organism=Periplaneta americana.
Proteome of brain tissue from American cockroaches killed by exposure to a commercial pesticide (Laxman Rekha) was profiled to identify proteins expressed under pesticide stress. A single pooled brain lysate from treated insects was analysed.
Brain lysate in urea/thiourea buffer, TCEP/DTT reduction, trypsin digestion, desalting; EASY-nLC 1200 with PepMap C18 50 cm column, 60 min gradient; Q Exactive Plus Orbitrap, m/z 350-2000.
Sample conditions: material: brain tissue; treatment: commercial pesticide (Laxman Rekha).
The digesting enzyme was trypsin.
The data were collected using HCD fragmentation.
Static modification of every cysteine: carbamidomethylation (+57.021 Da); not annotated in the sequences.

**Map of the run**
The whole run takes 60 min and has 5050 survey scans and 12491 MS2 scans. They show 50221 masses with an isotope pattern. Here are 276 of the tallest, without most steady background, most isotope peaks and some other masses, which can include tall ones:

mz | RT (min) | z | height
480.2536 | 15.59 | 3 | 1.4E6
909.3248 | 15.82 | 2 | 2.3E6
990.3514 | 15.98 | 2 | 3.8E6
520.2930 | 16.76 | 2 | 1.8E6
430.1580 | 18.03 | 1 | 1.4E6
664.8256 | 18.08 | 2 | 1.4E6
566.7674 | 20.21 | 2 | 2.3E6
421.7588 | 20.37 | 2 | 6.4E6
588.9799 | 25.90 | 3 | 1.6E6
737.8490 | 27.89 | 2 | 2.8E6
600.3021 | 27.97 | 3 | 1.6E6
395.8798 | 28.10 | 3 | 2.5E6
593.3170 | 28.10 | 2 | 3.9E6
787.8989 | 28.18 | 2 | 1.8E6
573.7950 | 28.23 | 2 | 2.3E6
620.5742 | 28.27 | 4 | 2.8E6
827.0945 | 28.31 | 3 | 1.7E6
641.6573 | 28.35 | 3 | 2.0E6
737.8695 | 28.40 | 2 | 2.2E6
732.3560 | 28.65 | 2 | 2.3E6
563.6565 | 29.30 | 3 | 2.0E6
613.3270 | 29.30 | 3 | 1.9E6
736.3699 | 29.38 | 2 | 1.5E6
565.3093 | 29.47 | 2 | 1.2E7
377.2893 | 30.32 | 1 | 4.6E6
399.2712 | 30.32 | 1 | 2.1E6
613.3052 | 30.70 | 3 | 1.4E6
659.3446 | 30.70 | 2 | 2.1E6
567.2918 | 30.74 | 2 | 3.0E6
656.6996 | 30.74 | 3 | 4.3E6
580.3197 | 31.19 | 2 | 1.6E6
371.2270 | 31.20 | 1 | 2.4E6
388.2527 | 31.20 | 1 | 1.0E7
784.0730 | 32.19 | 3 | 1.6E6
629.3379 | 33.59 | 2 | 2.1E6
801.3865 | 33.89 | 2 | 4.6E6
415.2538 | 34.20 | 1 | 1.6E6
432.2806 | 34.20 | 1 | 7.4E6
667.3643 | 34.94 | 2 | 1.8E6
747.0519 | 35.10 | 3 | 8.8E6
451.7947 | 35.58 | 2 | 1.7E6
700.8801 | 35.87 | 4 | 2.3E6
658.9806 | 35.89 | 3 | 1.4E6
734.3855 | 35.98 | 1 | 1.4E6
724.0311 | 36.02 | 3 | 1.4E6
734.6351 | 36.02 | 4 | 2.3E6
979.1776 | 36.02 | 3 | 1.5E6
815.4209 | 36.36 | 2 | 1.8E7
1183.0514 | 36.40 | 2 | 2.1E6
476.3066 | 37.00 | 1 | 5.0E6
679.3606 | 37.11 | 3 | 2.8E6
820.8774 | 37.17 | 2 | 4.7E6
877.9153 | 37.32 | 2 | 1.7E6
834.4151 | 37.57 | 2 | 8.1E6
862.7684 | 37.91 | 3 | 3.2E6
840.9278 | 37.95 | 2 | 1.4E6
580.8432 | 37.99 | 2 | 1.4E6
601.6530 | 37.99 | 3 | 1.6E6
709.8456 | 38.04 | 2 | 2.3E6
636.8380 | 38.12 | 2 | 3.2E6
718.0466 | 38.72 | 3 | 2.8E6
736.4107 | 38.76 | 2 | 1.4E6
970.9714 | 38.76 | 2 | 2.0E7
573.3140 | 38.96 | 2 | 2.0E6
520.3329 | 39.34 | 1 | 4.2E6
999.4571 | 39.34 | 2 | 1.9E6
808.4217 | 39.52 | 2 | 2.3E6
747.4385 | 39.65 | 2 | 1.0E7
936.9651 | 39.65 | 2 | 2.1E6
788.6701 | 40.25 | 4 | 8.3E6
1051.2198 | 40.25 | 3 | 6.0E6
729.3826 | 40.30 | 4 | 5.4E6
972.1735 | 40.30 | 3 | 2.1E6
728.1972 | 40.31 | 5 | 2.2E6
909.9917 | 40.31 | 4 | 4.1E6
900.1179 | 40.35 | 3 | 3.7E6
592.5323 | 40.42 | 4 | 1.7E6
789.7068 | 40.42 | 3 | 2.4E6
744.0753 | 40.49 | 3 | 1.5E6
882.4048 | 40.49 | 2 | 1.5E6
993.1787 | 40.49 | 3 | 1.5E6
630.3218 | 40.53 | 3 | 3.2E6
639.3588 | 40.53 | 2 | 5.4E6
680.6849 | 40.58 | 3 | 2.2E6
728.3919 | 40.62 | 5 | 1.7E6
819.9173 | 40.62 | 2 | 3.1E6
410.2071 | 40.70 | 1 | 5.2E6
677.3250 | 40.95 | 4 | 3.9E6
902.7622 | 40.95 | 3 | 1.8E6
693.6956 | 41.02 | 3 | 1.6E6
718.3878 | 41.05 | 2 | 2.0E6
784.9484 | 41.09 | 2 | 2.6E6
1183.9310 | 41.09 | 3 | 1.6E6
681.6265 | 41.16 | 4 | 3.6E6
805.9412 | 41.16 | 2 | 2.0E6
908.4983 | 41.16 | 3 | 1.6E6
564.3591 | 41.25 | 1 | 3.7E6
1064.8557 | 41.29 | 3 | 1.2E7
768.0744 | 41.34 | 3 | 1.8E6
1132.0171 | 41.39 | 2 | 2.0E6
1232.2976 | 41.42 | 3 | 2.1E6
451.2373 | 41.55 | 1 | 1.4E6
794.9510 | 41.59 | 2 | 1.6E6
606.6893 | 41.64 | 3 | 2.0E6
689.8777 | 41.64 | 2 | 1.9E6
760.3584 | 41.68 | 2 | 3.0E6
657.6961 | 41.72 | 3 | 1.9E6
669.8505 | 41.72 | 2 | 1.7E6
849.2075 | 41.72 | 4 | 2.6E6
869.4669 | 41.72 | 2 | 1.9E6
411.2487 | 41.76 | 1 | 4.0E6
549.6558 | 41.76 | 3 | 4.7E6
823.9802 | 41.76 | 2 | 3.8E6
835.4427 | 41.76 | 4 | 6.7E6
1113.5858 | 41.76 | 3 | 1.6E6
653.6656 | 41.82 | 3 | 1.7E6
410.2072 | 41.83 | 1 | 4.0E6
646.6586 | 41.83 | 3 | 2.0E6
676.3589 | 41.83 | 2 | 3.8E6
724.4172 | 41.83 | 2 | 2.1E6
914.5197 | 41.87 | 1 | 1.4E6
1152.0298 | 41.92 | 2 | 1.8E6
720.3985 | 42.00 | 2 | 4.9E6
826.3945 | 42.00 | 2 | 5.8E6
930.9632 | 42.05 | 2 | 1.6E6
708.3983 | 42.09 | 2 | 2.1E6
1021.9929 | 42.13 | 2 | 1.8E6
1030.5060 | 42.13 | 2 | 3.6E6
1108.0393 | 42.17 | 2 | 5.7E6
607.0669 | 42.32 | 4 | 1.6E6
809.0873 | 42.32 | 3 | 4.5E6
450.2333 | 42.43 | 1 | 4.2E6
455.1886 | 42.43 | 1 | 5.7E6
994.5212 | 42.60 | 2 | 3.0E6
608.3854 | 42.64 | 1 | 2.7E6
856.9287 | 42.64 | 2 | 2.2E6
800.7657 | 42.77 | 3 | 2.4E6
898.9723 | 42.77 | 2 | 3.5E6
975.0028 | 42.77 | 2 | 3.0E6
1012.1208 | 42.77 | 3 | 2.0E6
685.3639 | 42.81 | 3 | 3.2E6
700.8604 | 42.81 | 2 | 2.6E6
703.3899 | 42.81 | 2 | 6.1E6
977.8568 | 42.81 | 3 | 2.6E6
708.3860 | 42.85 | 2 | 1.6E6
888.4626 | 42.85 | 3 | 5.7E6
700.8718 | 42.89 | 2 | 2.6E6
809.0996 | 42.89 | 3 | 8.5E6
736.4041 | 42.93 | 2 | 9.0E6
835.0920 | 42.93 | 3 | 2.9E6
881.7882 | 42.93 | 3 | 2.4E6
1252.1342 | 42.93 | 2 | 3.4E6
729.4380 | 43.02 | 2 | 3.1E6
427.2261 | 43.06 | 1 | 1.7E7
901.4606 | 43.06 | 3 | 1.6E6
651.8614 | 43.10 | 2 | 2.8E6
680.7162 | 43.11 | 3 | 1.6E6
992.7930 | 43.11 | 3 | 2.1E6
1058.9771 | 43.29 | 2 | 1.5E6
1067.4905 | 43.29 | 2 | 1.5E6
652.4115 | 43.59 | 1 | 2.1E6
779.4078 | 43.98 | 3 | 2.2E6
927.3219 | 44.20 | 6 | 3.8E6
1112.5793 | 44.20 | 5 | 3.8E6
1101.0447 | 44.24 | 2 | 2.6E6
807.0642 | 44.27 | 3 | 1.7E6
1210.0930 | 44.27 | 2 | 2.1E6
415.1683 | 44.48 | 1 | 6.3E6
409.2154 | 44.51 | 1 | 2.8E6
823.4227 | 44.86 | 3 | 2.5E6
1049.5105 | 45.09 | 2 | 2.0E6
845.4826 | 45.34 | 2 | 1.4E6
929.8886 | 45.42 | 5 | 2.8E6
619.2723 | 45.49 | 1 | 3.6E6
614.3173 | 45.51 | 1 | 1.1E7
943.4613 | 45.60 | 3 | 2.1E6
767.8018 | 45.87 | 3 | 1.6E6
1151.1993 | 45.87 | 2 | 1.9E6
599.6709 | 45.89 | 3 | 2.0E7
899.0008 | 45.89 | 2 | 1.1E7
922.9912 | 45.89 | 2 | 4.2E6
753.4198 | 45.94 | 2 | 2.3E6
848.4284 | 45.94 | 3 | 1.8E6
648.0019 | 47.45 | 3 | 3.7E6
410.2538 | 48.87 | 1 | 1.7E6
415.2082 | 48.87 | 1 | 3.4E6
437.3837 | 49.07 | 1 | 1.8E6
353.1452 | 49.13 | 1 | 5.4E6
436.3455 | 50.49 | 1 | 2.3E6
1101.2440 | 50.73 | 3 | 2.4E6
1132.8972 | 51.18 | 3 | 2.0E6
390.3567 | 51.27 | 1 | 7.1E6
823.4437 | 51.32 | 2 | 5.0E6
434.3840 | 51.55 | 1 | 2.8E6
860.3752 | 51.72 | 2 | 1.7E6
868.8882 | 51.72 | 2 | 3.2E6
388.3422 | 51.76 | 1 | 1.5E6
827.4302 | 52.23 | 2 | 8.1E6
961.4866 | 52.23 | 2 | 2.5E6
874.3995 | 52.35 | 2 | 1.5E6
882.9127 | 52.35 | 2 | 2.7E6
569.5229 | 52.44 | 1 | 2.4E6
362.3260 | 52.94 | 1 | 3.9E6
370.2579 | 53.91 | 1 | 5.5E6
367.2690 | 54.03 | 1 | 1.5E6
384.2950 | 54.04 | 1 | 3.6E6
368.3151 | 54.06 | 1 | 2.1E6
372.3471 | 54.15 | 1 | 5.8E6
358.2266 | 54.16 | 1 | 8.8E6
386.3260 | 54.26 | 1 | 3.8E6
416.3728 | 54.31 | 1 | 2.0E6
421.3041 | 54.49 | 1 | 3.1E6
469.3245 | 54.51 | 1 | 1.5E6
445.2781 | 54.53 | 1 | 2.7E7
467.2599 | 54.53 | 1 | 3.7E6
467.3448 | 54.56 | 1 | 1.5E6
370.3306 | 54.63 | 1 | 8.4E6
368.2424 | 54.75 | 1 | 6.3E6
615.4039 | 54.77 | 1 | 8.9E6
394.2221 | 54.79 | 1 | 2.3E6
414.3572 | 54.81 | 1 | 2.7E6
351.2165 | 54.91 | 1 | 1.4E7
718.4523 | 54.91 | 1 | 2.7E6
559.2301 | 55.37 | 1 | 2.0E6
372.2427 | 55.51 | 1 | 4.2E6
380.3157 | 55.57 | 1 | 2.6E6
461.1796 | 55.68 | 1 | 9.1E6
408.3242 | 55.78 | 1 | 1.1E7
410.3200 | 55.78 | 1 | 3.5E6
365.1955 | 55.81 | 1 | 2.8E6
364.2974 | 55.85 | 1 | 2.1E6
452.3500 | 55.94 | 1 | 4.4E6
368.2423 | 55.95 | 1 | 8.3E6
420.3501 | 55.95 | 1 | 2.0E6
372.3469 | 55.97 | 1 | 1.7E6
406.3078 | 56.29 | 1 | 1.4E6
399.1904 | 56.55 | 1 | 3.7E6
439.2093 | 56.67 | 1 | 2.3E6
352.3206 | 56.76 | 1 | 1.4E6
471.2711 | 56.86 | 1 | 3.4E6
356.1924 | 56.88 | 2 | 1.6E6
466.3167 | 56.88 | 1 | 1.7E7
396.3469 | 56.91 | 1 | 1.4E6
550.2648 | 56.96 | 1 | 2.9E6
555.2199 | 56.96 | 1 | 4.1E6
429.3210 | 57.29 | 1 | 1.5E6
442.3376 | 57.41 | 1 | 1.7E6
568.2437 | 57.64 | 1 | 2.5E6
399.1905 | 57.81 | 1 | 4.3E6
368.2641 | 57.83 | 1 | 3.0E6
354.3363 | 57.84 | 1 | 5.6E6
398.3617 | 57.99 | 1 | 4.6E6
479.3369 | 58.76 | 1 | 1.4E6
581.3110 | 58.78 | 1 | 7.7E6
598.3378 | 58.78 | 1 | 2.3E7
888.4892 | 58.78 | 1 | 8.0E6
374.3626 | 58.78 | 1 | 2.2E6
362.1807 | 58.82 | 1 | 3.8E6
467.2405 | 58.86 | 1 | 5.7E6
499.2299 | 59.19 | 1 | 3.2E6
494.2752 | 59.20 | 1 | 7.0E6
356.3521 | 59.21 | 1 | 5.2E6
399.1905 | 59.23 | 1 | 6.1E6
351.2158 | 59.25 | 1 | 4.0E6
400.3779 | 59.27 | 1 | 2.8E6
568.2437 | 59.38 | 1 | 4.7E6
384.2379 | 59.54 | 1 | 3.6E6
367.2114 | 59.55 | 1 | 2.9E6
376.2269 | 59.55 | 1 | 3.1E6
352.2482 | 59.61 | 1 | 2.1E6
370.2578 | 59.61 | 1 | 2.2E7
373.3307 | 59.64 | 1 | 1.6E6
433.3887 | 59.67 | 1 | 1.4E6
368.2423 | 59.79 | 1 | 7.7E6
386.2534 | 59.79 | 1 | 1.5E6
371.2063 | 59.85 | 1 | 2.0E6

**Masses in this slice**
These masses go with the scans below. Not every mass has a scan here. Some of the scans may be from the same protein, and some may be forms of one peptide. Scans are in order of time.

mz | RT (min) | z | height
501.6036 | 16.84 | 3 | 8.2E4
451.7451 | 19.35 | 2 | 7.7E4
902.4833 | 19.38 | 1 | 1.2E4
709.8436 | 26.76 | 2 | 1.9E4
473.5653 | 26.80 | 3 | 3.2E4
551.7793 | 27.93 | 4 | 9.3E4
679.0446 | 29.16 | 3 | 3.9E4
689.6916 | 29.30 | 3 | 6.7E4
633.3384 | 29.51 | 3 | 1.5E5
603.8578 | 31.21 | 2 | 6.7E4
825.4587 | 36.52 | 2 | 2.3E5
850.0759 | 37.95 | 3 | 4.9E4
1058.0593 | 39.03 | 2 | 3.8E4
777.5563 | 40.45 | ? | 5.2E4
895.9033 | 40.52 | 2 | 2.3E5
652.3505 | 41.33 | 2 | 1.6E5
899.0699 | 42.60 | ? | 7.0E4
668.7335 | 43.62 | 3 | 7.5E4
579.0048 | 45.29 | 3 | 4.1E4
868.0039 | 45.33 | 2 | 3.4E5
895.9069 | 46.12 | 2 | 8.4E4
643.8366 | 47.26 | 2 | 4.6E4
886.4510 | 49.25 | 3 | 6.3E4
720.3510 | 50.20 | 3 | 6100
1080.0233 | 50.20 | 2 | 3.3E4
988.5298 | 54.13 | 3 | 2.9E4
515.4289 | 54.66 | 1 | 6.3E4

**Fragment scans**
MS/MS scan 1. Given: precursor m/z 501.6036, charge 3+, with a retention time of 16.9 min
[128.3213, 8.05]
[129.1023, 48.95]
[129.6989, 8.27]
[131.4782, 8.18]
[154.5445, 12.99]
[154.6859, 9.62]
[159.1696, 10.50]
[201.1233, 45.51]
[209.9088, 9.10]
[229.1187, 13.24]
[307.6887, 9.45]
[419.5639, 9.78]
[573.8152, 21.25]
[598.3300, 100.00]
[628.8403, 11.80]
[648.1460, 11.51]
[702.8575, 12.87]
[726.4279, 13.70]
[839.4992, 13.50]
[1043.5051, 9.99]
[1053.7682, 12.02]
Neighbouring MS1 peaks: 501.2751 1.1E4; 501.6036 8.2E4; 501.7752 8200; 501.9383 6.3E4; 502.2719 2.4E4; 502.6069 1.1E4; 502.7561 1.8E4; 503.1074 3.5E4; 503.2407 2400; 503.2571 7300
Interpreted peaks: y6+ at 598.33 | y7+ at 726.43 | y8+ at 839.50 | y11++ at 573.82 | b2+ at 229.12 | y12-H2O++ at 628.84 | a2+ at 201.12
Suggested sequence: VEQSGYIKPGTAPR
Posterior probability: 0.90
From: Uncharacterized protein (ANN_00967, A0ABQ8TWA4)

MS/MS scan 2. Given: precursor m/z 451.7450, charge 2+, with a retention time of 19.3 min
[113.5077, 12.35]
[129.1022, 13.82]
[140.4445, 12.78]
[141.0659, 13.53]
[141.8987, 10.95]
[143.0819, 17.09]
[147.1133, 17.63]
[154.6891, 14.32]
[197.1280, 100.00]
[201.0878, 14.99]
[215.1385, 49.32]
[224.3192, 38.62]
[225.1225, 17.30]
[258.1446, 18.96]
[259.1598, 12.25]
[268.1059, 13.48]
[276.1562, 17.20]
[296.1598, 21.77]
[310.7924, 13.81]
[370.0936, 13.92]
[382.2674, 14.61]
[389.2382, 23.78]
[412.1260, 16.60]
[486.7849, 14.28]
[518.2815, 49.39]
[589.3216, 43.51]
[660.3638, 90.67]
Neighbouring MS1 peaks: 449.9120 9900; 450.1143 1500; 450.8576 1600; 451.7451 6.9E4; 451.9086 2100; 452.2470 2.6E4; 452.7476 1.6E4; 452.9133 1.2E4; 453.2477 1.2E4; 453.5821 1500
Interpreted peaks: y1+ at 147.11 | y2+ at 276.16 | y3+ at 389.24 | y4+ at 518.28 | y5+ at 589.32 | y6+ at 660.36 | y1-H2O+ at 129.10 | y2-H2O+ at 258.14 | b2-H2O+ at 225.12 | b3-H2O+ at 296.16 | a2+ at 215.14 | internal AA at 143.08 | internal AE at 201.09
Suggested sequence: ELAAELEK
Posterior probability: 0.98
From: Uncharacterized protein (ANN_10307, A0ABQ8TR21)

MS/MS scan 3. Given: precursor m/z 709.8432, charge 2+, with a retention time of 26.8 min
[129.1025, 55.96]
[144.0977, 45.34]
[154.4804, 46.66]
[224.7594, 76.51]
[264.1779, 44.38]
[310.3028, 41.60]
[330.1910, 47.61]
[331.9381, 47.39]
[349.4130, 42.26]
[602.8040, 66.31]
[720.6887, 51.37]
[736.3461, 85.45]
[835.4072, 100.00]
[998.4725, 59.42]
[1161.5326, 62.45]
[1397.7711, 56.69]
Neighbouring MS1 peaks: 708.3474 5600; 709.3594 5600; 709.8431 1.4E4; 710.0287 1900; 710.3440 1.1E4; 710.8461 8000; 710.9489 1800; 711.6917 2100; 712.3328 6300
Interpreted peaks: y6+ at 736.35 | y7+ at 835.41 | y8+ at 998.47 | y9+ at 1161.53
Suggested sequence: KEYYVAVMMER
Posterior probability: 0.90
From: Uncharacterized protein (ANN_24082, A0ABQ8S246)

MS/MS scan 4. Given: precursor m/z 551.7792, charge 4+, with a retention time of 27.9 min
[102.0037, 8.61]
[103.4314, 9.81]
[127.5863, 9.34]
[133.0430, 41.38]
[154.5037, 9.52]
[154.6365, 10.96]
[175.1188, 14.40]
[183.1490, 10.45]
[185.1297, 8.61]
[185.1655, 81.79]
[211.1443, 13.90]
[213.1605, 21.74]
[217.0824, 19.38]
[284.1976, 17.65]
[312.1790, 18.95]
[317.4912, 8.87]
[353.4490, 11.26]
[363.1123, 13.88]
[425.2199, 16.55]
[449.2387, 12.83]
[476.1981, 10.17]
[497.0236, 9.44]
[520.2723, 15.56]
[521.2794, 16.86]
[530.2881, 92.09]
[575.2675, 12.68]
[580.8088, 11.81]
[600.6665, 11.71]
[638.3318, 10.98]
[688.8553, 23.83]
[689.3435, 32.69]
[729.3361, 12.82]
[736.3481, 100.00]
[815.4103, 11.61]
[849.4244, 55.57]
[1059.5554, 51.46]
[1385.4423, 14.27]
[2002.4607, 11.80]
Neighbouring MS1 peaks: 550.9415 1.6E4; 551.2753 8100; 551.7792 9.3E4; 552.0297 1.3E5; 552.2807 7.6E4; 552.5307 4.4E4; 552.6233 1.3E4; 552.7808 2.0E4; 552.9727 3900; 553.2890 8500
Interpreted peaks: y1+ at 175.12 | y2+ at 312.18 | y3+ at 449.24 | y4+ at 520.27 | y6+ at 736.35 | y7+ at 849.42 | y7++ at 425.22 | y9+ at 1059.56 | y9++ at 530.29 | y10++ at 580.81 | y11++ at 638.33 | y12++ at 688.86 | y15++ at 815.41 | b2+ at 213.16 | b3+ at 284.20 | b5+ at 575.27 | b7+ at 729.34 | y9-H2O++ at 521.28 | a2+ at 185.17 | internal PL-CO at 183.15 | internal IA at 185.13 | internal PL at 211.14 | internal TD at 217.08 | internal AMC at 363.11 | internal IAMC at 476.20 | immonium C(cam) at 133.04
Suggested sequence: VIAMCPGVTDTPLISEAHHR
Posterior probability: 0.99
From: C2H2-type domain-containing protein (ANN_24054, A0ABQ8S2P2)

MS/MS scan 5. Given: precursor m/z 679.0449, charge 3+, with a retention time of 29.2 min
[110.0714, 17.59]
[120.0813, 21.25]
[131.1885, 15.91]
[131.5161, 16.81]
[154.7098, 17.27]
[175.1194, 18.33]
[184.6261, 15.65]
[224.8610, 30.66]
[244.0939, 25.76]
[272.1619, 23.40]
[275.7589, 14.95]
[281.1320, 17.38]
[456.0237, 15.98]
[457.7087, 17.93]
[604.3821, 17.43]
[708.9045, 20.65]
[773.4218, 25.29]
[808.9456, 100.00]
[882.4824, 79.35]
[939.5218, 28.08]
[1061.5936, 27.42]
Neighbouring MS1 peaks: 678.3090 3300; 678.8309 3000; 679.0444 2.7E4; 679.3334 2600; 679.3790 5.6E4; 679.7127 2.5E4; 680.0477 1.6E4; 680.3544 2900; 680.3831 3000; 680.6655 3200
Interpreted peaks: y1+ at 175.12 | y5+ at 604.38 | y10+ at 1061.59 | y13++ at 708.90 | y14++ at 773.42 | y15++ at 808.95 | y16++ at 882.48 | b3+ at 272.16 | internal GEG at 244.09 | immonium F at 120.08
Suggested sequence: SALFAEINKGEGITSTLKR
Posterior probability: 0.90
From: Adenylyl cyclase-associated protein (ANN_00395, A0ABQ8TRU2)

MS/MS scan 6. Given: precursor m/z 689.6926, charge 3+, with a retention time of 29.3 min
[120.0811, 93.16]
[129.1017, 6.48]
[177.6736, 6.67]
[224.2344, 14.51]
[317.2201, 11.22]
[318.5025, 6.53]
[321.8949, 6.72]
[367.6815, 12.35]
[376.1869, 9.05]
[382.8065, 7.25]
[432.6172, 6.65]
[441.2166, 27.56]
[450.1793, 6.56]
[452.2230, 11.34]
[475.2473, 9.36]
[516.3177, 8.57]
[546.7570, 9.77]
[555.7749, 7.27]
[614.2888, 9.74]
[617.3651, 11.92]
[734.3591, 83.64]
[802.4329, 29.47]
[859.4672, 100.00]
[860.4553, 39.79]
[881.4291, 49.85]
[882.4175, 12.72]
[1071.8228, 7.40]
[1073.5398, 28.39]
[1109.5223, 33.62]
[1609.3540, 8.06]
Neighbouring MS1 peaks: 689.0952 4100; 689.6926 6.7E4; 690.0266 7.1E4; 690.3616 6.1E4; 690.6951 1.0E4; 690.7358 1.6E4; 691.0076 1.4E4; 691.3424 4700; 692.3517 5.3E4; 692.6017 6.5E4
Interpreted peaks: y3+ at 317.22 | y5+ at 516.32 | y6+ at 617.37 | y9+ at 802.43 | y10+ at 859.47 | y12+ at 1073.54 | b5+ at 452.22 | b8+ at 734.36 | b8++ at 367.68 | b9+ at 881.43 | b9++ at 441.22 | b11+ at 1109.52 | y1-H2O+ at 129.10 | b11-NH3++ at 546.76 | internal FLD at 376.19 | immonium F at 120.08
Suggested sequence: LHGGSPANFLDVGGGATAQAVK
Posterior probability: 0.90
From: Uncharacterized protein (ANN_24082, A0ABQ8S246)

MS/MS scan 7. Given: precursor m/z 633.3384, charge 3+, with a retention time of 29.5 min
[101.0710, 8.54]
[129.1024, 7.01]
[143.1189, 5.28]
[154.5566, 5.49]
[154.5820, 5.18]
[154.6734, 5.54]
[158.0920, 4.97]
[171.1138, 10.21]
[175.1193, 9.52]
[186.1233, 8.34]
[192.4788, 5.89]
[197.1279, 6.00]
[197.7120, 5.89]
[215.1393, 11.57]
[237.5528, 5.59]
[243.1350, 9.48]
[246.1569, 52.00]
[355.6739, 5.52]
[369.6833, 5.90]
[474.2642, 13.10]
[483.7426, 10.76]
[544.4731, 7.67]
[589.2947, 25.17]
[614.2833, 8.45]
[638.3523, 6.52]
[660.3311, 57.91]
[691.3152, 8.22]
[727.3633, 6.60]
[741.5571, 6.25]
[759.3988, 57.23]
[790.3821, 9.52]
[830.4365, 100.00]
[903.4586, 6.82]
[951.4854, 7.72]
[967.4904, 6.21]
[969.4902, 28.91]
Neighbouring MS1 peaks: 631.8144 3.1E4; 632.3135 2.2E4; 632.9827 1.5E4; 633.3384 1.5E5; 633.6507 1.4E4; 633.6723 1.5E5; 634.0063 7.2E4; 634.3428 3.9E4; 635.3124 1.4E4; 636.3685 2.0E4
Interpreted peaks: y1+ at 175.12 | y2+ at 246.16 | y4+ at 474.26 | y5+ at 589.29 | y6+ at 660.33 | y7+ at 759.40 | y8+ at 830.44 | b2+ at 243.14 | b9+ at 969.49 | y1-NH3+ at 158.09 | b6-H2O+ at 638.35 | b9-H2O+ at 951.49 | a2+ at 215.14 | internal VA-CO at 143.12 | internal VA at 171.11 | immonium Q at 101.07
Suggested sequence: ELLKN(deam)GAQNVAVADLDAR
Posterior probability: 0.75
Could also be: ELLKNGAQN(deam)VAVADLDAR, 0.10
From: C2H2-type domain-containing protein (ANN_24054, A0ABQ8S2P2)

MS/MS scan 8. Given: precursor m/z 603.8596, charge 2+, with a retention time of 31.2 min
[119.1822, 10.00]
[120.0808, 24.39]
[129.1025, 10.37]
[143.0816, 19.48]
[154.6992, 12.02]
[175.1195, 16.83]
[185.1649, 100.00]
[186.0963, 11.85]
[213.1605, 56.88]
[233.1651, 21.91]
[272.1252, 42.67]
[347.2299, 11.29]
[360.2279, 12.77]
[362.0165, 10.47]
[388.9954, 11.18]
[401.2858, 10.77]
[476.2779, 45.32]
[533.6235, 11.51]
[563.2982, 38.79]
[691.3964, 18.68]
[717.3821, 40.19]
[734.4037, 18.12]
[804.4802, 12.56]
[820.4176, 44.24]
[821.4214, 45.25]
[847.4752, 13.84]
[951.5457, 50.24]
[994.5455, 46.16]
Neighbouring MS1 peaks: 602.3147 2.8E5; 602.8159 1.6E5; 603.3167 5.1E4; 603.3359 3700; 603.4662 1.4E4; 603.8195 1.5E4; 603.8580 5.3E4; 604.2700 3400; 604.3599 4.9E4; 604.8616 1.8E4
Interpreted peaks: y3+ at 347.23 | y5+ at 563.30 | y6+ at 734.40 | y7+ at 847.48 | y8+ at 994.55 | b2+ at 213.16 | b3+ at 360.23 | y1-H2O+ at 129.10 | y6-NH3+ at 717.38 | a2+ at 185.16 | immonium F at 120.08
Suggested sequence: VIFIK(carb)TDVTK
Posterior probability: 0.90
From: C2H2-type domain-containing protein (ANN_24054, A0ABQ8S2P2)

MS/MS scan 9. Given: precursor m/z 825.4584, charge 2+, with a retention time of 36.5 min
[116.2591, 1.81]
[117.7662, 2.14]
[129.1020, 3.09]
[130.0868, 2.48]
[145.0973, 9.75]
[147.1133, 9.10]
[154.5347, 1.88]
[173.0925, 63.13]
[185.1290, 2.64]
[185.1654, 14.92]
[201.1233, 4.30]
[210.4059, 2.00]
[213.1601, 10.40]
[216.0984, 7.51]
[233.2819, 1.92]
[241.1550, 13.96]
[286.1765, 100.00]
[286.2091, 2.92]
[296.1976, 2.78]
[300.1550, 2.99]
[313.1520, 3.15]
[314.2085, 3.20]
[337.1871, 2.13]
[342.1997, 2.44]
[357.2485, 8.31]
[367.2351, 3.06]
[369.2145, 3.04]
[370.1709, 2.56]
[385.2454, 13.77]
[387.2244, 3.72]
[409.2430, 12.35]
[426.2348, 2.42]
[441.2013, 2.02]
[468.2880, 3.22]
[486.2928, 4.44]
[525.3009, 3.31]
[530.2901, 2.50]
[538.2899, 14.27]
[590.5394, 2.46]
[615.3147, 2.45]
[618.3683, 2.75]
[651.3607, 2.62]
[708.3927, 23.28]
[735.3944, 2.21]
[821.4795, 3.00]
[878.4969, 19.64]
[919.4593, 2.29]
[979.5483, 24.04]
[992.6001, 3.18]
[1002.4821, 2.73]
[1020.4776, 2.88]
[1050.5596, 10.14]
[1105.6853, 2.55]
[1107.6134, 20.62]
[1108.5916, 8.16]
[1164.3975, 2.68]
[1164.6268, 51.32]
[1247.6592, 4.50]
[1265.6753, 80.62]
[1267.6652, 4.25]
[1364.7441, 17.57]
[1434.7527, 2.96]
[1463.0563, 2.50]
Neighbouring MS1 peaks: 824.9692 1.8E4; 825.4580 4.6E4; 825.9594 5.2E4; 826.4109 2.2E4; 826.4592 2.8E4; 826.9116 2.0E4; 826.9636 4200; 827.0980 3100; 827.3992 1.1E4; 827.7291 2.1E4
Interpreted peaks: y1+ at 147.11 | y3+ at 409.24 | y4+ at 538.29 | y6+ at 708.39 | y7+ at 821.48 | y8+ at 878.50 | y9+ at 979.55 | y11+ at 1107.61 | y12+ at 1164.63 | y13+ at 1265.68 | y14+ at 1364.74 | b2+ at 173.09 | b3+ at 286.18 | b4+ at 385.25 | b5+ at 486.29 | y1-H2O+ at 129.10 | y1-NH3+ at 130.09 | y13-H2O+ at 1247.66 | b4-H2O+ at 367.24 | b6-H2O+ at 525.30 | a2+ at 145.10 | a4+ at 357.25 | internal AL at 185.13 | internal LV-CO at 185.17 | internal VT at 201.12 | internal LV at 213.16 | internal TGG at 216.10 | internal LVT-H2O at 296.20 | internal GLE at 300.16 | internal LVT at 314.21
Suggested sequence: TALVTGGATGIGLEYVK
Posterior probability: 0.99
From: C2H2-type domain-containing protein (ANN_24054, A0ABQ8S2P2)

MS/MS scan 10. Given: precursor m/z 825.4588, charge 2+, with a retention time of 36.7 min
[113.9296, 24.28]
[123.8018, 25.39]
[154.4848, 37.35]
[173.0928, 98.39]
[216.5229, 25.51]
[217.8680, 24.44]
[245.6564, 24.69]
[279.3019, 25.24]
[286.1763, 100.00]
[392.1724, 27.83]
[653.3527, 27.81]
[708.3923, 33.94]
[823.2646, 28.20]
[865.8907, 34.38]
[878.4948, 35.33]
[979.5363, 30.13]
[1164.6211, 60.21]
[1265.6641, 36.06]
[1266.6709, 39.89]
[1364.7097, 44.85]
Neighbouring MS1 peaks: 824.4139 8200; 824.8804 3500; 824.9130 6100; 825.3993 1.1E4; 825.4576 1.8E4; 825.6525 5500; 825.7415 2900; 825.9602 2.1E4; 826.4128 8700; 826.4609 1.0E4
Same precursor as scan 9 and at about the same time. The peaks in common include that scan's b2+, b3+, y6+, y8+, y9+, y12+ and y13+.
Interpreted peaks: y6+ at 708.39 | y8+ at 878.49 | y9+ at 979.54 | y12+ at 1164.62 | y13+ at 1265.66 | b2+ at 173.09 | b3+ at 286.18 | b8-H2O+ at 653.35 | y13+ 13C at 1266.67
Suggested sequence: TALVTGGATGIGLEYVK
Posterior probability: 0.90
From: C2H2-type domain-containing protein (ANN_24054, A0ABQ8S2P2)

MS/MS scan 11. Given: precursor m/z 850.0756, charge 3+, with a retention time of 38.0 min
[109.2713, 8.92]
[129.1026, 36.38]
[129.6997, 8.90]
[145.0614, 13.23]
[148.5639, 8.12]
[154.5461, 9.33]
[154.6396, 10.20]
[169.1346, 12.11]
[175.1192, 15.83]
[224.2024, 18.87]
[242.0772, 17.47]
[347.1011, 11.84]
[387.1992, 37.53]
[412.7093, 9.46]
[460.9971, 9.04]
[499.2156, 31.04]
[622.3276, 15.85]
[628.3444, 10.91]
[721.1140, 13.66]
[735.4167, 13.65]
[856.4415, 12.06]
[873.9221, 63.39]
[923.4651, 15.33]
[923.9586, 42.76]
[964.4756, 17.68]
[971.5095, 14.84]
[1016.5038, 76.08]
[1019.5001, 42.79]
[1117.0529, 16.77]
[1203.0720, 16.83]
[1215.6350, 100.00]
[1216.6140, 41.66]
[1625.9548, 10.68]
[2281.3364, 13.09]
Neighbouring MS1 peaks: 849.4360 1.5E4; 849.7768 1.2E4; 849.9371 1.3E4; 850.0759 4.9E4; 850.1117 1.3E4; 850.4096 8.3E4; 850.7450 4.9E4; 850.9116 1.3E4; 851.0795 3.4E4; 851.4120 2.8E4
Interpreted peaks: y1+ at 175.12 | y3+ at 387.20 | y5+ at 628.34 | y7+ at 856.44 | y8+ at 1019.50 | y10+ at 1215.64 | y15++ at 873.92 | y16++ at 923.47 | y17++ at 1016.50 | b2+ at 145.06 | b3-H2O+ at 242.08 | b6-H2O+ at 499.22 | internal CEG at 347.10
Suggested sequence: GSN(deam)GSIWVCEGGKPVYEVQIPDR
Posterior probability: 0.90
From: C2H2-type domain-containing protein (ANN_24054, A0ABQ8S2P2)

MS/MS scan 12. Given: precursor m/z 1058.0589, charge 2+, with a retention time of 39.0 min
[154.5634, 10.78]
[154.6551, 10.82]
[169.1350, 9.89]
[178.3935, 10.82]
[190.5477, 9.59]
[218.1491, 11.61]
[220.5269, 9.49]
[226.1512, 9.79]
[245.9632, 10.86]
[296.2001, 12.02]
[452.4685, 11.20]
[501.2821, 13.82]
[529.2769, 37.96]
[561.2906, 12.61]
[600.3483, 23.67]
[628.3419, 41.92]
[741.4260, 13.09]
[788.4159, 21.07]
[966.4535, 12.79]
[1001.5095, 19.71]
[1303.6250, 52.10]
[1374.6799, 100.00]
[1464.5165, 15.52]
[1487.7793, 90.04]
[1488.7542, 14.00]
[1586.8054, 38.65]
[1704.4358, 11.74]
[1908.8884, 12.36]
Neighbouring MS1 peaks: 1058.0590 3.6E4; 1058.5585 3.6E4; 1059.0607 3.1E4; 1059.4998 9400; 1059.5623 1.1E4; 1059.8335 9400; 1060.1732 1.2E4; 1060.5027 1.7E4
Interpreted peaks: y2+ at 218.15 | y5+ at 561.29 | y7+ at 788.42 | y10+ at 1001.51 | y13+ at 1303.63 | y14+ at 1374.68 | y15+ at 1487.78 | b6+ at 529.28 | b7+ at 628.34 | b8+ at 741.43 | a6+ at 501.28 | a7+ at 600.35
Suggested sequence: AFGGPVVIASSQGGVNIEDVAK
Posterior probability: 0.90
From: Uncharacterized protein (ANN_24082, A0ABQ8S246)

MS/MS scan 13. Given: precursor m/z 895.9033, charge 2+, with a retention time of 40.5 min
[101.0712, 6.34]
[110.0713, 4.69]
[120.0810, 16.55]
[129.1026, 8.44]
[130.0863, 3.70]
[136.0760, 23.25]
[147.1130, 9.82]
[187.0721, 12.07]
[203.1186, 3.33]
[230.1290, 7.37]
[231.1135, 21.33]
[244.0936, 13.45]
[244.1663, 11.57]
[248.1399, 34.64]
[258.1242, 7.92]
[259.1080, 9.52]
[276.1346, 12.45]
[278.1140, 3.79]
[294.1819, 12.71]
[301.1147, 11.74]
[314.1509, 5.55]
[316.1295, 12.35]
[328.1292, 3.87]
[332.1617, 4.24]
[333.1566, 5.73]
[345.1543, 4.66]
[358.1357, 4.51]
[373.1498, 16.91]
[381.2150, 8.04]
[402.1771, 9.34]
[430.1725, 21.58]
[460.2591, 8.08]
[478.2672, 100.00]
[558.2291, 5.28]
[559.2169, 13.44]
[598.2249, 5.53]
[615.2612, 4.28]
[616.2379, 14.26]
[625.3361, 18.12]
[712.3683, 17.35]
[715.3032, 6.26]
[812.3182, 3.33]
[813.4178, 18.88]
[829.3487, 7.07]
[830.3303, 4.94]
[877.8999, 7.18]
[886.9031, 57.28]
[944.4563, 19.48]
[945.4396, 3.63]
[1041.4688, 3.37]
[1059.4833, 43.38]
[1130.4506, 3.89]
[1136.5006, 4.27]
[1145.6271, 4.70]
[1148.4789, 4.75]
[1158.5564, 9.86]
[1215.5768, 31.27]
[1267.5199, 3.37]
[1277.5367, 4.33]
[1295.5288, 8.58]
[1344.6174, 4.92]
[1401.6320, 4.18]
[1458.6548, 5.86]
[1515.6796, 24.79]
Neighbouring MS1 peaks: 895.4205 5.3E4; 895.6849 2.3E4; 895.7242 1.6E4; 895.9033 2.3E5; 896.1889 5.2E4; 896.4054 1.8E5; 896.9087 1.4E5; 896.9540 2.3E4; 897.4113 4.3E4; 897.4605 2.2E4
Interpreted peaks: y1+ at 147.11 | y2+ at 294.18 | y3+ at 381.22 | y4+ at 478.27 | y5+ at 625.34 | y6+ at 712.37 | y7+ at 813.42 | y8+ at 944.46 | y9+ at 1059.48 | y10+ at 1158.56 | y11+ at 1215.58 | y12+ at 1344.62 | y13+ at 1401.63 | y14+ at 1458.65 | y15+ at 1515.68 | b2+ at 276.13 | b3+ at 333.16 | y1-H2O+ at 129.10 | y1-NH3+ at 130.09 | y4-H2O+ at 460.26 | y9-H2O+ at 1041.47 | b2-H2O+ at 258.12 | b2-NH3+ at 259.11 | b3-NH3+ at 316.13 | b4-NH3+ at 373.15 | b5-NH3+ at 430.17 | b6-H2O+ at 558.23 | b6-NH3+ at 559.22 | b7-NH3+ at 616.24 | b8-NH3+ at 715.30 | b9-H2O+ at 829.35 | b9-NH3+ at 830.33 | b12-H2O+ at 1148.48 | b13-H2O+ at 1295.53 | a1+ at 101.07 | a2+ at 248.14 | precursor-H2O++ at 886.90 | internal GE at 187.07 | internal GGE at 244.09 | internal GGGE at 301.11 | internal SFP-H2O at 314.15 | internal SFP at 332.16 | immonium F at 120.08
Suggested sequence: QFGGGEGVDMTSFPSFK
Posterior probability: 0.99
From: Uncharacterized protein (ANN_10307, A0ABQ8TR21)

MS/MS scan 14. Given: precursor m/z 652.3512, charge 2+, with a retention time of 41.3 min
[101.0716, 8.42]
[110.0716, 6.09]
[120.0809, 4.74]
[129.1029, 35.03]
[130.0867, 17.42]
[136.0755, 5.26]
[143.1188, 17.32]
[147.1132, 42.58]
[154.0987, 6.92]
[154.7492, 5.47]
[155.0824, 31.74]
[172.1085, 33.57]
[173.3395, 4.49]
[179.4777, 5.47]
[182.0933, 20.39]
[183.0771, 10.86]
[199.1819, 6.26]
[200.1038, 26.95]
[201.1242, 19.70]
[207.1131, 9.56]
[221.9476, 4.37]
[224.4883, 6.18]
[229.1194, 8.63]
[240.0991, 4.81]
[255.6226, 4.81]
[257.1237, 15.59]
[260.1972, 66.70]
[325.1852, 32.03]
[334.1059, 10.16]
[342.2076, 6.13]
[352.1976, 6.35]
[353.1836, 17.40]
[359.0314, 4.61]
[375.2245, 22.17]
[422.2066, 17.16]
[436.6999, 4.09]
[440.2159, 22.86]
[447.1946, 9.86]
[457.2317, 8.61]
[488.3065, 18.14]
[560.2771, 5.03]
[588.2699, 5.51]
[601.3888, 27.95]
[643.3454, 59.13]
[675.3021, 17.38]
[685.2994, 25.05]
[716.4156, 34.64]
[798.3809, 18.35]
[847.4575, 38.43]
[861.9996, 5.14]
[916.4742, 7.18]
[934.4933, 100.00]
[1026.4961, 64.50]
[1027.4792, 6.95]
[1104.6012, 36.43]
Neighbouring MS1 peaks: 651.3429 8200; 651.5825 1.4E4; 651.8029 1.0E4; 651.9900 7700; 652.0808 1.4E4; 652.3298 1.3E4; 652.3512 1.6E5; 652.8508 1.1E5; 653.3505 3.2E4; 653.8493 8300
Interpreted peaks: y1+ at 147.11 | y2+ at 260.20 | y3+ at 375.22 | y4+ at 488.31 | y5+ at 601.39 | y6+ at 716.42 | y7+ at 847.46 | y8+ at 934.49 | y10+ at 1104.60 | b2+ at 200.10 | b3+ at 257.12 | b5+ at 457.23 | b6+ at 588.27 | y1-H2O+ at 129.10 | y1-NH3+ at 130.09 | y8-H2O+ at 916.47 | b2-H2O+ at 182.09 | b2-NH3+ at 183.08 | b3-NH3+ at 240.10 | b4-H2O+ at 352.20 | b4-NH3+ at 353.18 | b5-NH3+ at 440.22 | b7-H2O+ at 685.30 | b8-H2O+ at 798.38 | b10-H2O+ at 1026.50 | b10-NH3+ at 1027.48 | a1+ at 101.07 | a2+ at 172.11 | precursor-H2O++ at 643.35 | internal LS at 201.12 | internal DI at 229.12 | internal SMD at 334.11
Suggested sequence: QAGLSMDILDIK
Posterior probability: 0.99
From: Uncharacterized protein (ANN_09913, A0ABQ8TQM0)

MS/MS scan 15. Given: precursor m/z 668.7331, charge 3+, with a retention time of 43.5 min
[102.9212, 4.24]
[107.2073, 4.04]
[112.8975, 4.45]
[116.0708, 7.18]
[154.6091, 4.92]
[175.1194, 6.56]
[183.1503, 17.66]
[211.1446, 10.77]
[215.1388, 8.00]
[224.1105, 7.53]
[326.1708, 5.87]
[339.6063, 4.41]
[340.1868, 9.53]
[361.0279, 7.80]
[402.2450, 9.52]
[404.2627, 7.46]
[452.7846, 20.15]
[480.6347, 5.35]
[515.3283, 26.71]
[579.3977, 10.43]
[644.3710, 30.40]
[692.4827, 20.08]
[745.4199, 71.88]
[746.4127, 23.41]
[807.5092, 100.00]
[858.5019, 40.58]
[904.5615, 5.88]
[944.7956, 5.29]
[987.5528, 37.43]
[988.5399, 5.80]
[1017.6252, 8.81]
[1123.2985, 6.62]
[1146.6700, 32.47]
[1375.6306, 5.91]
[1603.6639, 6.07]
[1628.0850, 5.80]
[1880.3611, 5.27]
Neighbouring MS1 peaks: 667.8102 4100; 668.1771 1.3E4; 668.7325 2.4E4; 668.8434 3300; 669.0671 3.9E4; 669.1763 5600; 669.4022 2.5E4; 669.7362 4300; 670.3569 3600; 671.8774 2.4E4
Interpreted peaks: y1+ at 175.12 | y3+ at 402.25 | y4+ at 515.33 | y5+ at 644.37 | y6+ at 745.42 | y7+ at 858.50 | y8+ at 987.55 | b5+ at 579.40 | b6+ at 692.48 | b7+ at 807.51 | b7++ at 404.26 | b8+ at 904.56 | b8++ at 452.78 | internal IP-CO at 183.15 | internal IP at 211.14 | internal IT at 215.14 | internal LDP at 326.17 | internal PLE at 340.19
Suggested sequence: LRIPVLDPLEITEINIR
Posterior probability: 0.99
From: Uncharacterized protein (ANN_09913, A0ABQ8TQM0)

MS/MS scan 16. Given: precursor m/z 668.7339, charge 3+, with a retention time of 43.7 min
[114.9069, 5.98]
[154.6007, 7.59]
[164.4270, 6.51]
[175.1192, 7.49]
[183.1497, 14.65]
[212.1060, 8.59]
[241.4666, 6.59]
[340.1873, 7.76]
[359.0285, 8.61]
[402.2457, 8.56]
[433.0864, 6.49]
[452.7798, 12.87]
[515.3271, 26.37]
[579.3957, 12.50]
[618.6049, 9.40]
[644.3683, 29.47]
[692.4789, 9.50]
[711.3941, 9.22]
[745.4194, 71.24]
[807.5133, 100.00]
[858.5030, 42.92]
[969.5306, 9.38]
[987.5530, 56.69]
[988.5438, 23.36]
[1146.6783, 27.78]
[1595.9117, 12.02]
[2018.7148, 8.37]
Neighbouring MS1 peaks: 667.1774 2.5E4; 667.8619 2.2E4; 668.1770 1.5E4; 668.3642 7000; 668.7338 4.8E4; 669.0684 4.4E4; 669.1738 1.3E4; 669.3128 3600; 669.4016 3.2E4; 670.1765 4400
The same precursor as scan 15 and at about the same time. Shared peaks include scan 15's b8++, y1+, y3+, y4+, y5+, y6+, y7+ and y8+.
Interpreted peaks: y1+ at 175.12 | y3+ at 402.25 | y4+ at 515.33 | y5+ at 644.37 | y6+ at 745.42 | y7+ at 858.50 | y8+ at 987.55 | b5+ at 579.40 | b6+ at 692.48 | b7+ at 807.51 | b8++ at 452.78 | b10+ at 1146.68 | y8-H2O+ at 969.53 | internal PLE at 340.19
Suggested sequence: LRIPVLDPLEITEINIR
Posterior probability: 0.99
From: Uncharacterized protein (ANN_09913, A0ABQ8TQM0)

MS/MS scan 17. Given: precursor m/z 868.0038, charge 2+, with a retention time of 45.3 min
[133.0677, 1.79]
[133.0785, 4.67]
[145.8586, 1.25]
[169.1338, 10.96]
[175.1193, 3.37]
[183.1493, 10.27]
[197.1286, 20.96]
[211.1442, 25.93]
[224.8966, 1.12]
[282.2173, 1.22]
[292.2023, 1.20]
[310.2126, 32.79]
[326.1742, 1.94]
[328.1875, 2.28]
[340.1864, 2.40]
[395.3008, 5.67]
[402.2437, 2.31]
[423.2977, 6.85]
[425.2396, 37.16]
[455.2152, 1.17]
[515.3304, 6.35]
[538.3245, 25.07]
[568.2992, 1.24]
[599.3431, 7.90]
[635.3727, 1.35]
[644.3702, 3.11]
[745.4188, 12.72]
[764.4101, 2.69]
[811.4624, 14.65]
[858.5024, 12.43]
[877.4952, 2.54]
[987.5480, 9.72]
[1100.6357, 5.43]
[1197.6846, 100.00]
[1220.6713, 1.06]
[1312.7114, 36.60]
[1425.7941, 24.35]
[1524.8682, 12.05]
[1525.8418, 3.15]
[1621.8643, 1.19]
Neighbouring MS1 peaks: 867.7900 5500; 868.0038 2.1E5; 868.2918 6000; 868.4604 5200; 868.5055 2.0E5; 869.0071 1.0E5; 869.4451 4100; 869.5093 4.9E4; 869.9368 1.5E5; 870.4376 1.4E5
Compared with scan 15, this peptide measures about 269.18 Da lighter. Recurring here: scan 15's y1+, y3+, y4+, y5+, y6+, y7+ and y8+. Moved by the same mass: scan 15's b5+ to 310.21 (b3+ here), b6+ to 423.30 (b4+ here), b7+ to 538.32 (b5+ here), b8+ to 635.37 (b6+ here).
Interpreted peaks: y1+ at 175.12 | y3+ at 402.24 | y4+ at 515.33 | y5+ at 644.37 | y6+ at 745.42 | y7+ at 858.50 | y8+ at 987.55 | y9+ at 1100.64 | y10+ at 1197.68 | y10++ at 599.34 | y11+ at 1312.71 | y12+ at 1425.79 | y13+ at 1524.87 | y14++ at 811.46 | b2+ at 211.14 | b3+ at 310.21 | b4+ at 423.30 | b5+ at 538.32 | b6+ at 635.37 | b8+ at 877.50 | b11+ at 1220.67 | b3-H2O+ at 292.20 | a2+ at 183.15 | a3+ at 282.22 | a4+ at 395.30 | internal PV-CO at 169.13 | internal PV at 197.13 | internal VLD at 328.19 | internal PLE at 340.19 | internal PVLD at 425.24 | internal DPLE at 455.22
Suggested sequence: IPVLDPLEITEINIR
Posterior probability: 0.99
From: Uncharacterized protein (ANN_09913, A0ABQ8TQM0)

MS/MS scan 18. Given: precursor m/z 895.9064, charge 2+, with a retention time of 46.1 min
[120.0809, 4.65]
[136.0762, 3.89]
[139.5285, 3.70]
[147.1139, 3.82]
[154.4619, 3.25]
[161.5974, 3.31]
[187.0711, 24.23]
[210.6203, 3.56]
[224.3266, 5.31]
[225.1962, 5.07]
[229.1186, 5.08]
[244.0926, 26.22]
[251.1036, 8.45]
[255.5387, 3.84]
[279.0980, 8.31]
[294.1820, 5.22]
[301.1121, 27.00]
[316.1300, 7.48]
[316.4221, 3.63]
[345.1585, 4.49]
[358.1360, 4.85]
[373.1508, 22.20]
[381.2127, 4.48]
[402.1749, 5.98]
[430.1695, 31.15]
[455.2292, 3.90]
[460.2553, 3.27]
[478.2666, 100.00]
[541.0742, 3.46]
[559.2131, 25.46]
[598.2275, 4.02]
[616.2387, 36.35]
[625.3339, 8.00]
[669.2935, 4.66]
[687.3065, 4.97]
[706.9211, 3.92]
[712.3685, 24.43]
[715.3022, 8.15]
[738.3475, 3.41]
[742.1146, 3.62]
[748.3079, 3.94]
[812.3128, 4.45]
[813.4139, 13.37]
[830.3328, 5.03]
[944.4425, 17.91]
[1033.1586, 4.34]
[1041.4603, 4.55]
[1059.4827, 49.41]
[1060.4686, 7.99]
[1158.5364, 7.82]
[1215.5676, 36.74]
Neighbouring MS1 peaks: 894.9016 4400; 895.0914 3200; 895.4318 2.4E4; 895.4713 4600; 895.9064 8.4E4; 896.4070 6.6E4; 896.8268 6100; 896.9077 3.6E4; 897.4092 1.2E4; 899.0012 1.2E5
Same precursor as scan 13, but 6 min later. Recurring here: scan 13's y4+, y5+, y6+, y7+, y8+, y9+, y10+ and y11+.
Interpreted peaks: y1+ at 147.11 | y2+ at 294.18 | y3+ at 381.21 | y4+ at 478.27 | y5+ at 625.33 | y6+ at 712.37 | y7+ at 813.41 | y8+ at 944.44 | y9+ at 1059.48 | y10+ at 1158.54 | y11+ at 1215.57 | y4-H2O+ at 460.26 | y9-H2O+ at 1041.46 | b3-NH3+ at 316.13 | b4-NH3+ at 373.15 | b5-NH3+ at 430.17 | b6-NH3+ at 559.21 | b7-NH3+ at 616.24 | b8-NH3+ at 715.30 | b9-NH3+ at 830.33 | internal GE at 187.07 | internal GGE at 244.09 | internal GGGE at 301.11 | immonium F at 120.08
Suggested sequence: QFGGGEGVDMTSFPSFK
Posterior probability: 0.99
From: Uncharacterized protein (ANN_10307, A0ABQ8TR21)

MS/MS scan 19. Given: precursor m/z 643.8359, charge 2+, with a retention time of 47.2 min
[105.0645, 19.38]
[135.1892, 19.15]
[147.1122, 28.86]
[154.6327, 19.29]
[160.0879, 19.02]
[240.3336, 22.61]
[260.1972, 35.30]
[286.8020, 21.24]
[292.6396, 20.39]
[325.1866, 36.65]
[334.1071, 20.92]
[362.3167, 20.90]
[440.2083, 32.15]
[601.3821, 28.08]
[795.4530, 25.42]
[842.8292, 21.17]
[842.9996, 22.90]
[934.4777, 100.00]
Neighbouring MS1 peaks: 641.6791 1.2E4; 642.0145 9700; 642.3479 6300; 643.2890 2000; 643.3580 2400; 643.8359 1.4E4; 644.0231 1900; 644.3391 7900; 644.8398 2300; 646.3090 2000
Compared with scan 14, the neutral mass is about 17.03 Da lighter. Shared peaks include scan 14's y1+, y2+, y5+ and y8+. Moved by the same mass: that scan's b5+ to 440.21.
Interpreted peaks: y1+ at 147.11 | y2+ at 260.20 | y5+ at 601.38 | y8+ at 934.48 | b5+ at 440.21
Suggested sequence: (pyro)-QAGLSMDILDIK
Posterior probability: 0.90
From: Uncharacterized protein (ANN_09913, A0ABQ8TQM0)

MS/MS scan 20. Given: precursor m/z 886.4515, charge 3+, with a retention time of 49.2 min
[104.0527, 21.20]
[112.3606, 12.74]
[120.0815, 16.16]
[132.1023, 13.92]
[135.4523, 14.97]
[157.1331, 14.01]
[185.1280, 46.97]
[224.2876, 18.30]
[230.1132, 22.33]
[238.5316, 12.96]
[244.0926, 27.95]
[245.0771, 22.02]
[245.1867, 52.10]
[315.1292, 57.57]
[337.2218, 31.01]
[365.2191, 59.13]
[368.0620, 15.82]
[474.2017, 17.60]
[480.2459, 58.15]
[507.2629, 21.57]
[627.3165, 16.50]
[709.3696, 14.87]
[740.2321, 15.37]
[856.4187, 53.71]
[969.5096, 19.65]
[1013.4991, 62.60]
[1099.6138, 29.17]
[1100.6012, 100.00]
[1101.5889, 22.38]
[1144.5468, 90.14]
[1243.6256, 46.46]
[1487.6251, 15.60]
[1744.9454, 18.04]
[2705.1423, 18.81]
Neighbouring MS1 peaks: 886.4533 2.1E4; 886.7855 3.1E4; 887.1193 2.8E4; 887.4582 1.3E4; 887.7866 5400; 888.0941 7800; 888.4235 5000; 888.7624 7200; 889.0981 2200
Interpreted peaks: no assignments
Suggested sequence: none found

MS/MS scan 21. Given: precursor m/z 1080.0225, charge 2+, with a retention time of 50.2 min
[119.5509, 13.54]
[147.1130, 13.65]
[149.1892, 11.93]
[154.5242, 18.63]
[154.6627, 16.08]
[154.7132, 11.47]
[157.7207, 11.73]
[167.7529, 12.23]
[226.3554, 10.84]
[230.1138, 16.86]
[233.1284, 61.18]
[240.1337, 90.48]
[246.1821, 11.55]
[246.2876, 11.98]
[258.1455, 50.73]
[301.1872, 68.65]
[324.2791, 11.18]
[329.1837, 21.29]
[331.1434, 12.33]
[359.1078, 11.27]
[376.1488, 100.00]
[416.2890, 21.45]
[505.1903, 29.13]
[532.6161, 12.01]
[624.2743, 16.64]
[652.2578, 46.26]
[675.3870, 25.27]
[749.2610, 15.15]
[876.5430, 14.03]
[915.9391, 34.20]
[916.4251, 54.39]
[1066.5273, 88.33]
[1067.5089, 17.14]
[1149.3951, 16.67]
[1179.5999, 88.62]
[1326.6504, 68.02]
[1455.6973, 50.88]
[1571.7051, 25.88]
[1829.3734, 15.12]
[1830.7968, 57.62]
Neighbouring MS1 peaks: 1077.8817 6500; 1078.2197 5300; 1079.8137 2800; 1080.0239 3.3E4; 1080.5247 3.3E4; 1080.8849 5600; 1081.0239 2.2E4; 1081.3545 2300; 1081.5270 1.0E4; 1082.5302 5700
Interpreted peaks: y1+ at 147.11 | y2+ at 246.18 | y4+ at 416.29 | y6+ at 675.39 | y9+ at 1066.53 | y10+ at 1179.60 | y15++ at 915.94 | b3+ at 258.15 | b4+ at 329.18 | b3-H2O+ at 240.13 | a4+ at 301.19 | internal TGA at 230.11 | internal MQA at 331.14 | internal PYD at 376.15 | internal PYDE at 505.19
Suggested sequence: VTGAPYDEFIDEFMQAVVK
Posterior probability: 0.99
From: Malic enzyme (ME1_1, A0ABQ8SHN8)

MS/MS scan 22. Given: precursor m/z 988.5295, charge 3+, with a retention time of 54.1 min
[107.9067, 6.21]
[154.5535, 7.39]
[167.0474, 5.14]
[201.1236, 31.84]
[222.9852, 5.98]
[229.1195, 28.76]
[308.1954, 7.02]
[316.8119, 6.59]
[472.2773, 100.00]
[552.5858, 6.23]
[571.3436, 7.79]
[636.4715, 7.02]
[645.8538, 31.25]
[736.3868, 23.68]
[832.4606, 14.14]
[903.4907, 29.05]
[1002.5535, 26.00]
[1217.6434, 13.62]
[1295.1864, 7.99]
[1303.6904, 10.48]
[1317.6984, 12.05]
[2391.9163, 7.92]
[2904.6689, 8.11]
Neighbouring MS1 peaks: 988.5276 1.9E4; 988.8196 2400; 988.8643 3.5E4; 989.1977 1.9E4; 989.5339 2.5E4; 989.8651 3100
Interpreted peaks: y4+ at 472.28 | y5+ at 571.34 | y7+ at 832.46 | y8+ at 903.49 | y9+ at 1002.55 | y11+ at 1217.64 | y26++ at 1303.69 | b2+ at 229.12 | b7+ at 736.39 | y26-NH3++ at 1295.19 | a2+ at 201.12 | internal PPI at 308.20
Suggested sequence: DLEPPIAGAIADTIGNVVNTVAFNVPLDK
Posterior probability: 0.90
From: Uncharacterized protein (ANN_09913, A0ABQ8TQM0)

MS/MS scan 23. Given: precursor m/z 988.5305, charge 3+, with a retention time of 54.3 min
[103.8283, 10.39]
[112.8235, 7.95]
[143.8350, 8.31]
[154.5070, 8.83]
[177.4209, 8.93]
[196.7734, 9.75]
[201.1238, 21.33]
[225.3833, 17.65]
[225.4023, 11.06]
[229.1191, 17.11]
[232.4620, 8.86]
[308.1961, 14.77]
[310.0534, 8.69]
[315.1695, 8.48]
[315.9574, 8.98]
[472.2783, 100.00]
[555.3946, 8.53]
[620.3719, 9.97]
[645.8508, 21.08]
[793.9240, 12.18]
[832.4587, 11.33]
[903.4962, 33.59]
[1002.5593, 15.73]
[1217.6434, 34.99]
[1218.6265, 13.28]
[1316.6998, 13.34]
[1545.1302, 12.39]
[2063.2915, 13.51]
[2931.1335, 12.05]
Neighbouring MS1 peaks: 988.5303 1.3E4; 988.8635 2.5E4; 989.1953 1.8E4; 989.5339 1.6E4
Same precursor as scan 22 and at about the same time. Recurring here: scan 22's b2+, y4+, y7+, y8+, y9+ and y11+.
Interpreted peaks: y4+ at 472.28 | y7+ at 832.46 | y8+ at 903.50 | y9+ at 1002.56 | y11+ at 1217.64 | y12+ at 1316.70 | y15++ at 793.92 | b2+ at 229.12 | a2+ at 201.12 | internal PPI at 308.20
Suggested sequence: DLEPPIAGAIADTIGNVVNTVAFNVPLDK
Posterior probability: 0.90
From: Uncharacterized protein (ANN_09913, A0ABQ8TQM0)

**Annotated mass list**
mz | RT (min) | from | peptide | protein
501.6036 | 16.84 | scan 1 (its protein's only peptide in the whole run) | VEQSGYIKPGTAPR | Uncharacterized protein (A0ABQ8TWA4) (rests on one peptide)
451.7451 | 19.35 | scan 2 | ELAAELEK | Uncharacterized protein (A0ABQ8TR21)
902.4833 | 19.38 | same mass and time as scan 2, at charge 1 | ELAAELEK | Uncharacterized protein (A0ABQ8TR21)
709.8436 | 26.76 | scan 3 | KEYYVAVMMER | Uncharacterized protein (A0ABQ8S246)
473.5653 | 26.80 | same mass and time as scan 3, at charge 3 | KEYYVAVMMER | Uncharacterized protein (A0ABQ8S246)
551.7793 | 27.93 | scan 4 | VIAMCPGVTDTPLISEAHHR | C2H2-type domain-containing protein (A0ABQ8S2P2)
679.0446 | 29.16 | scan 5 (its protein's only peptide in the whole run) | SALFAEINKGEGITSTLKR | Adenylyl cyclase-associated protein (A0ABQ8TRU2) (rests on one peptide)
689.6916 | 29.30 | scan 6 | LHGGSPANFLDVGGGATAQAVK | Uncharacterized protein (A0ABQ8S246)
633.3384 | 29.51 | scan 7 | ELLKN(deam)GAQNVAVADLDAR (uncertain) | C2H2-type domain-containing protein (A0ABQ8S2P2)
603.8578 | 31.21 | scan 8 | VIFIK(carb)TDVTK | C2H2-type domain-containing protein (A0ABQ8S2P2)
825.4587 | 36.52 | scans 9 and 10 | TALVTGGATGIGLEYVK | C2H2-type domain-containing protein (A0ABQ8S2P2)
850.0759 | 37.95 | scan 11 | GSN(deam)GSIWVCEGGKPVYEVQIPDR | C2H2-type domain-containing protein (A0ABQ8S2P2)
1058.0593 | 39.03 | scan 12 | AFGGPVVIASSQGGVNIEDVAK | Uncharacterized protein (A0ABQ8S246)
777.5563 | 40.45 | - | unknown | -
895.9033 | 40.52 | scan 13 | QFGGGEGVDMTSFPSFK | Uncharacterized protein (A0ABQ8TR21)
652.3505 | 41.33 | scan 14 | QAGLSMDILDIK | Uncharacterized protein (A0ABQ8TQM0)
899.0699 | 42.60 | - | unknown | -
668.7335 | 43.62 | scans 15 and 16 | LRIPVLDPLEITEINIR | Uncharacterized protein (A0ABQ8TQM0)
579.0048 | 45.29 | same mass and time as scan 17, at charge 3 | IPVLDPLEITEINIR | Uncharacterized protein (A0ABQ8TQM0)
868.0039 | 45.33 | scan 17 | IPVLDPLEITEINIR | Uncharacterized protein (A0ABQ8TQM0)
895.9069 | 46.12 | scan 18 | QFGGGEGVDMTSFPSFK | Uncharacterized protein (A0ABQ8TR21)
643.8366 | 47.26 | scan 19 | (pyro)-QAGLSMDILDIK | Uncharacterized protein (A0ABQ8TQM0)
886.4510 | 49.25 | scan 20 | unknown | -
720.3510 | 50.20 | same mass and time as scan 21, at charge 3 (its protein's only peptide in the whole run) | VTGAPYDEFIDEFMQAVVK | Malic enzyme (A0ABQ8SHN8) (rests on one peptide)
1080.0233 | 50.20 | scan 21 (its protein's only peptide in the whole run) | VTGAPYDEFIDEFMQAVVK | Malic enzyme (A0ABQ8SHN8) (rests on one peptide)
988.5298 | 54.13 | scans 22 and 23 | DLEPPIAGAIADTIGNVVNTVAFNVPLDK | Uncharacterized protein (A0ABQ8TQM0)
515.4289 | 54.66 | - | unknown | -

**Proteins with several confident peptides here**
- Scans 2, 13 and 18: 2 peptides of Uncharacterized protein (ANN_10307, A0ABQ8TR21). These scans cover residues 61-68 and 72-88 of its 90 residues.
- Scans 3, 6 and 12: 3 peptides of Uncharacterized protein (ANN_24082, A0ABQ8S246). These scans cover residues 356-388 and 528-549 of its 570 residues.
- Scans 4, 7, 8, 9, 10 and 11: 5 peptides of C2H2-type domain-containing protein (ANN_24054, A0ABQ8S2P2). These scans cover residues 7-41, 59-68, 308-327 and 884-906 of its 1067 residues.
- Scans 14, 15, 16, 17, 19, 22 and 23: 4 peptides of Uncharacterized protein (ANN_09913, A0ABQ8TQM0). These scans cover residues 21-37, 42-53 and 178-206 of its 215 residues.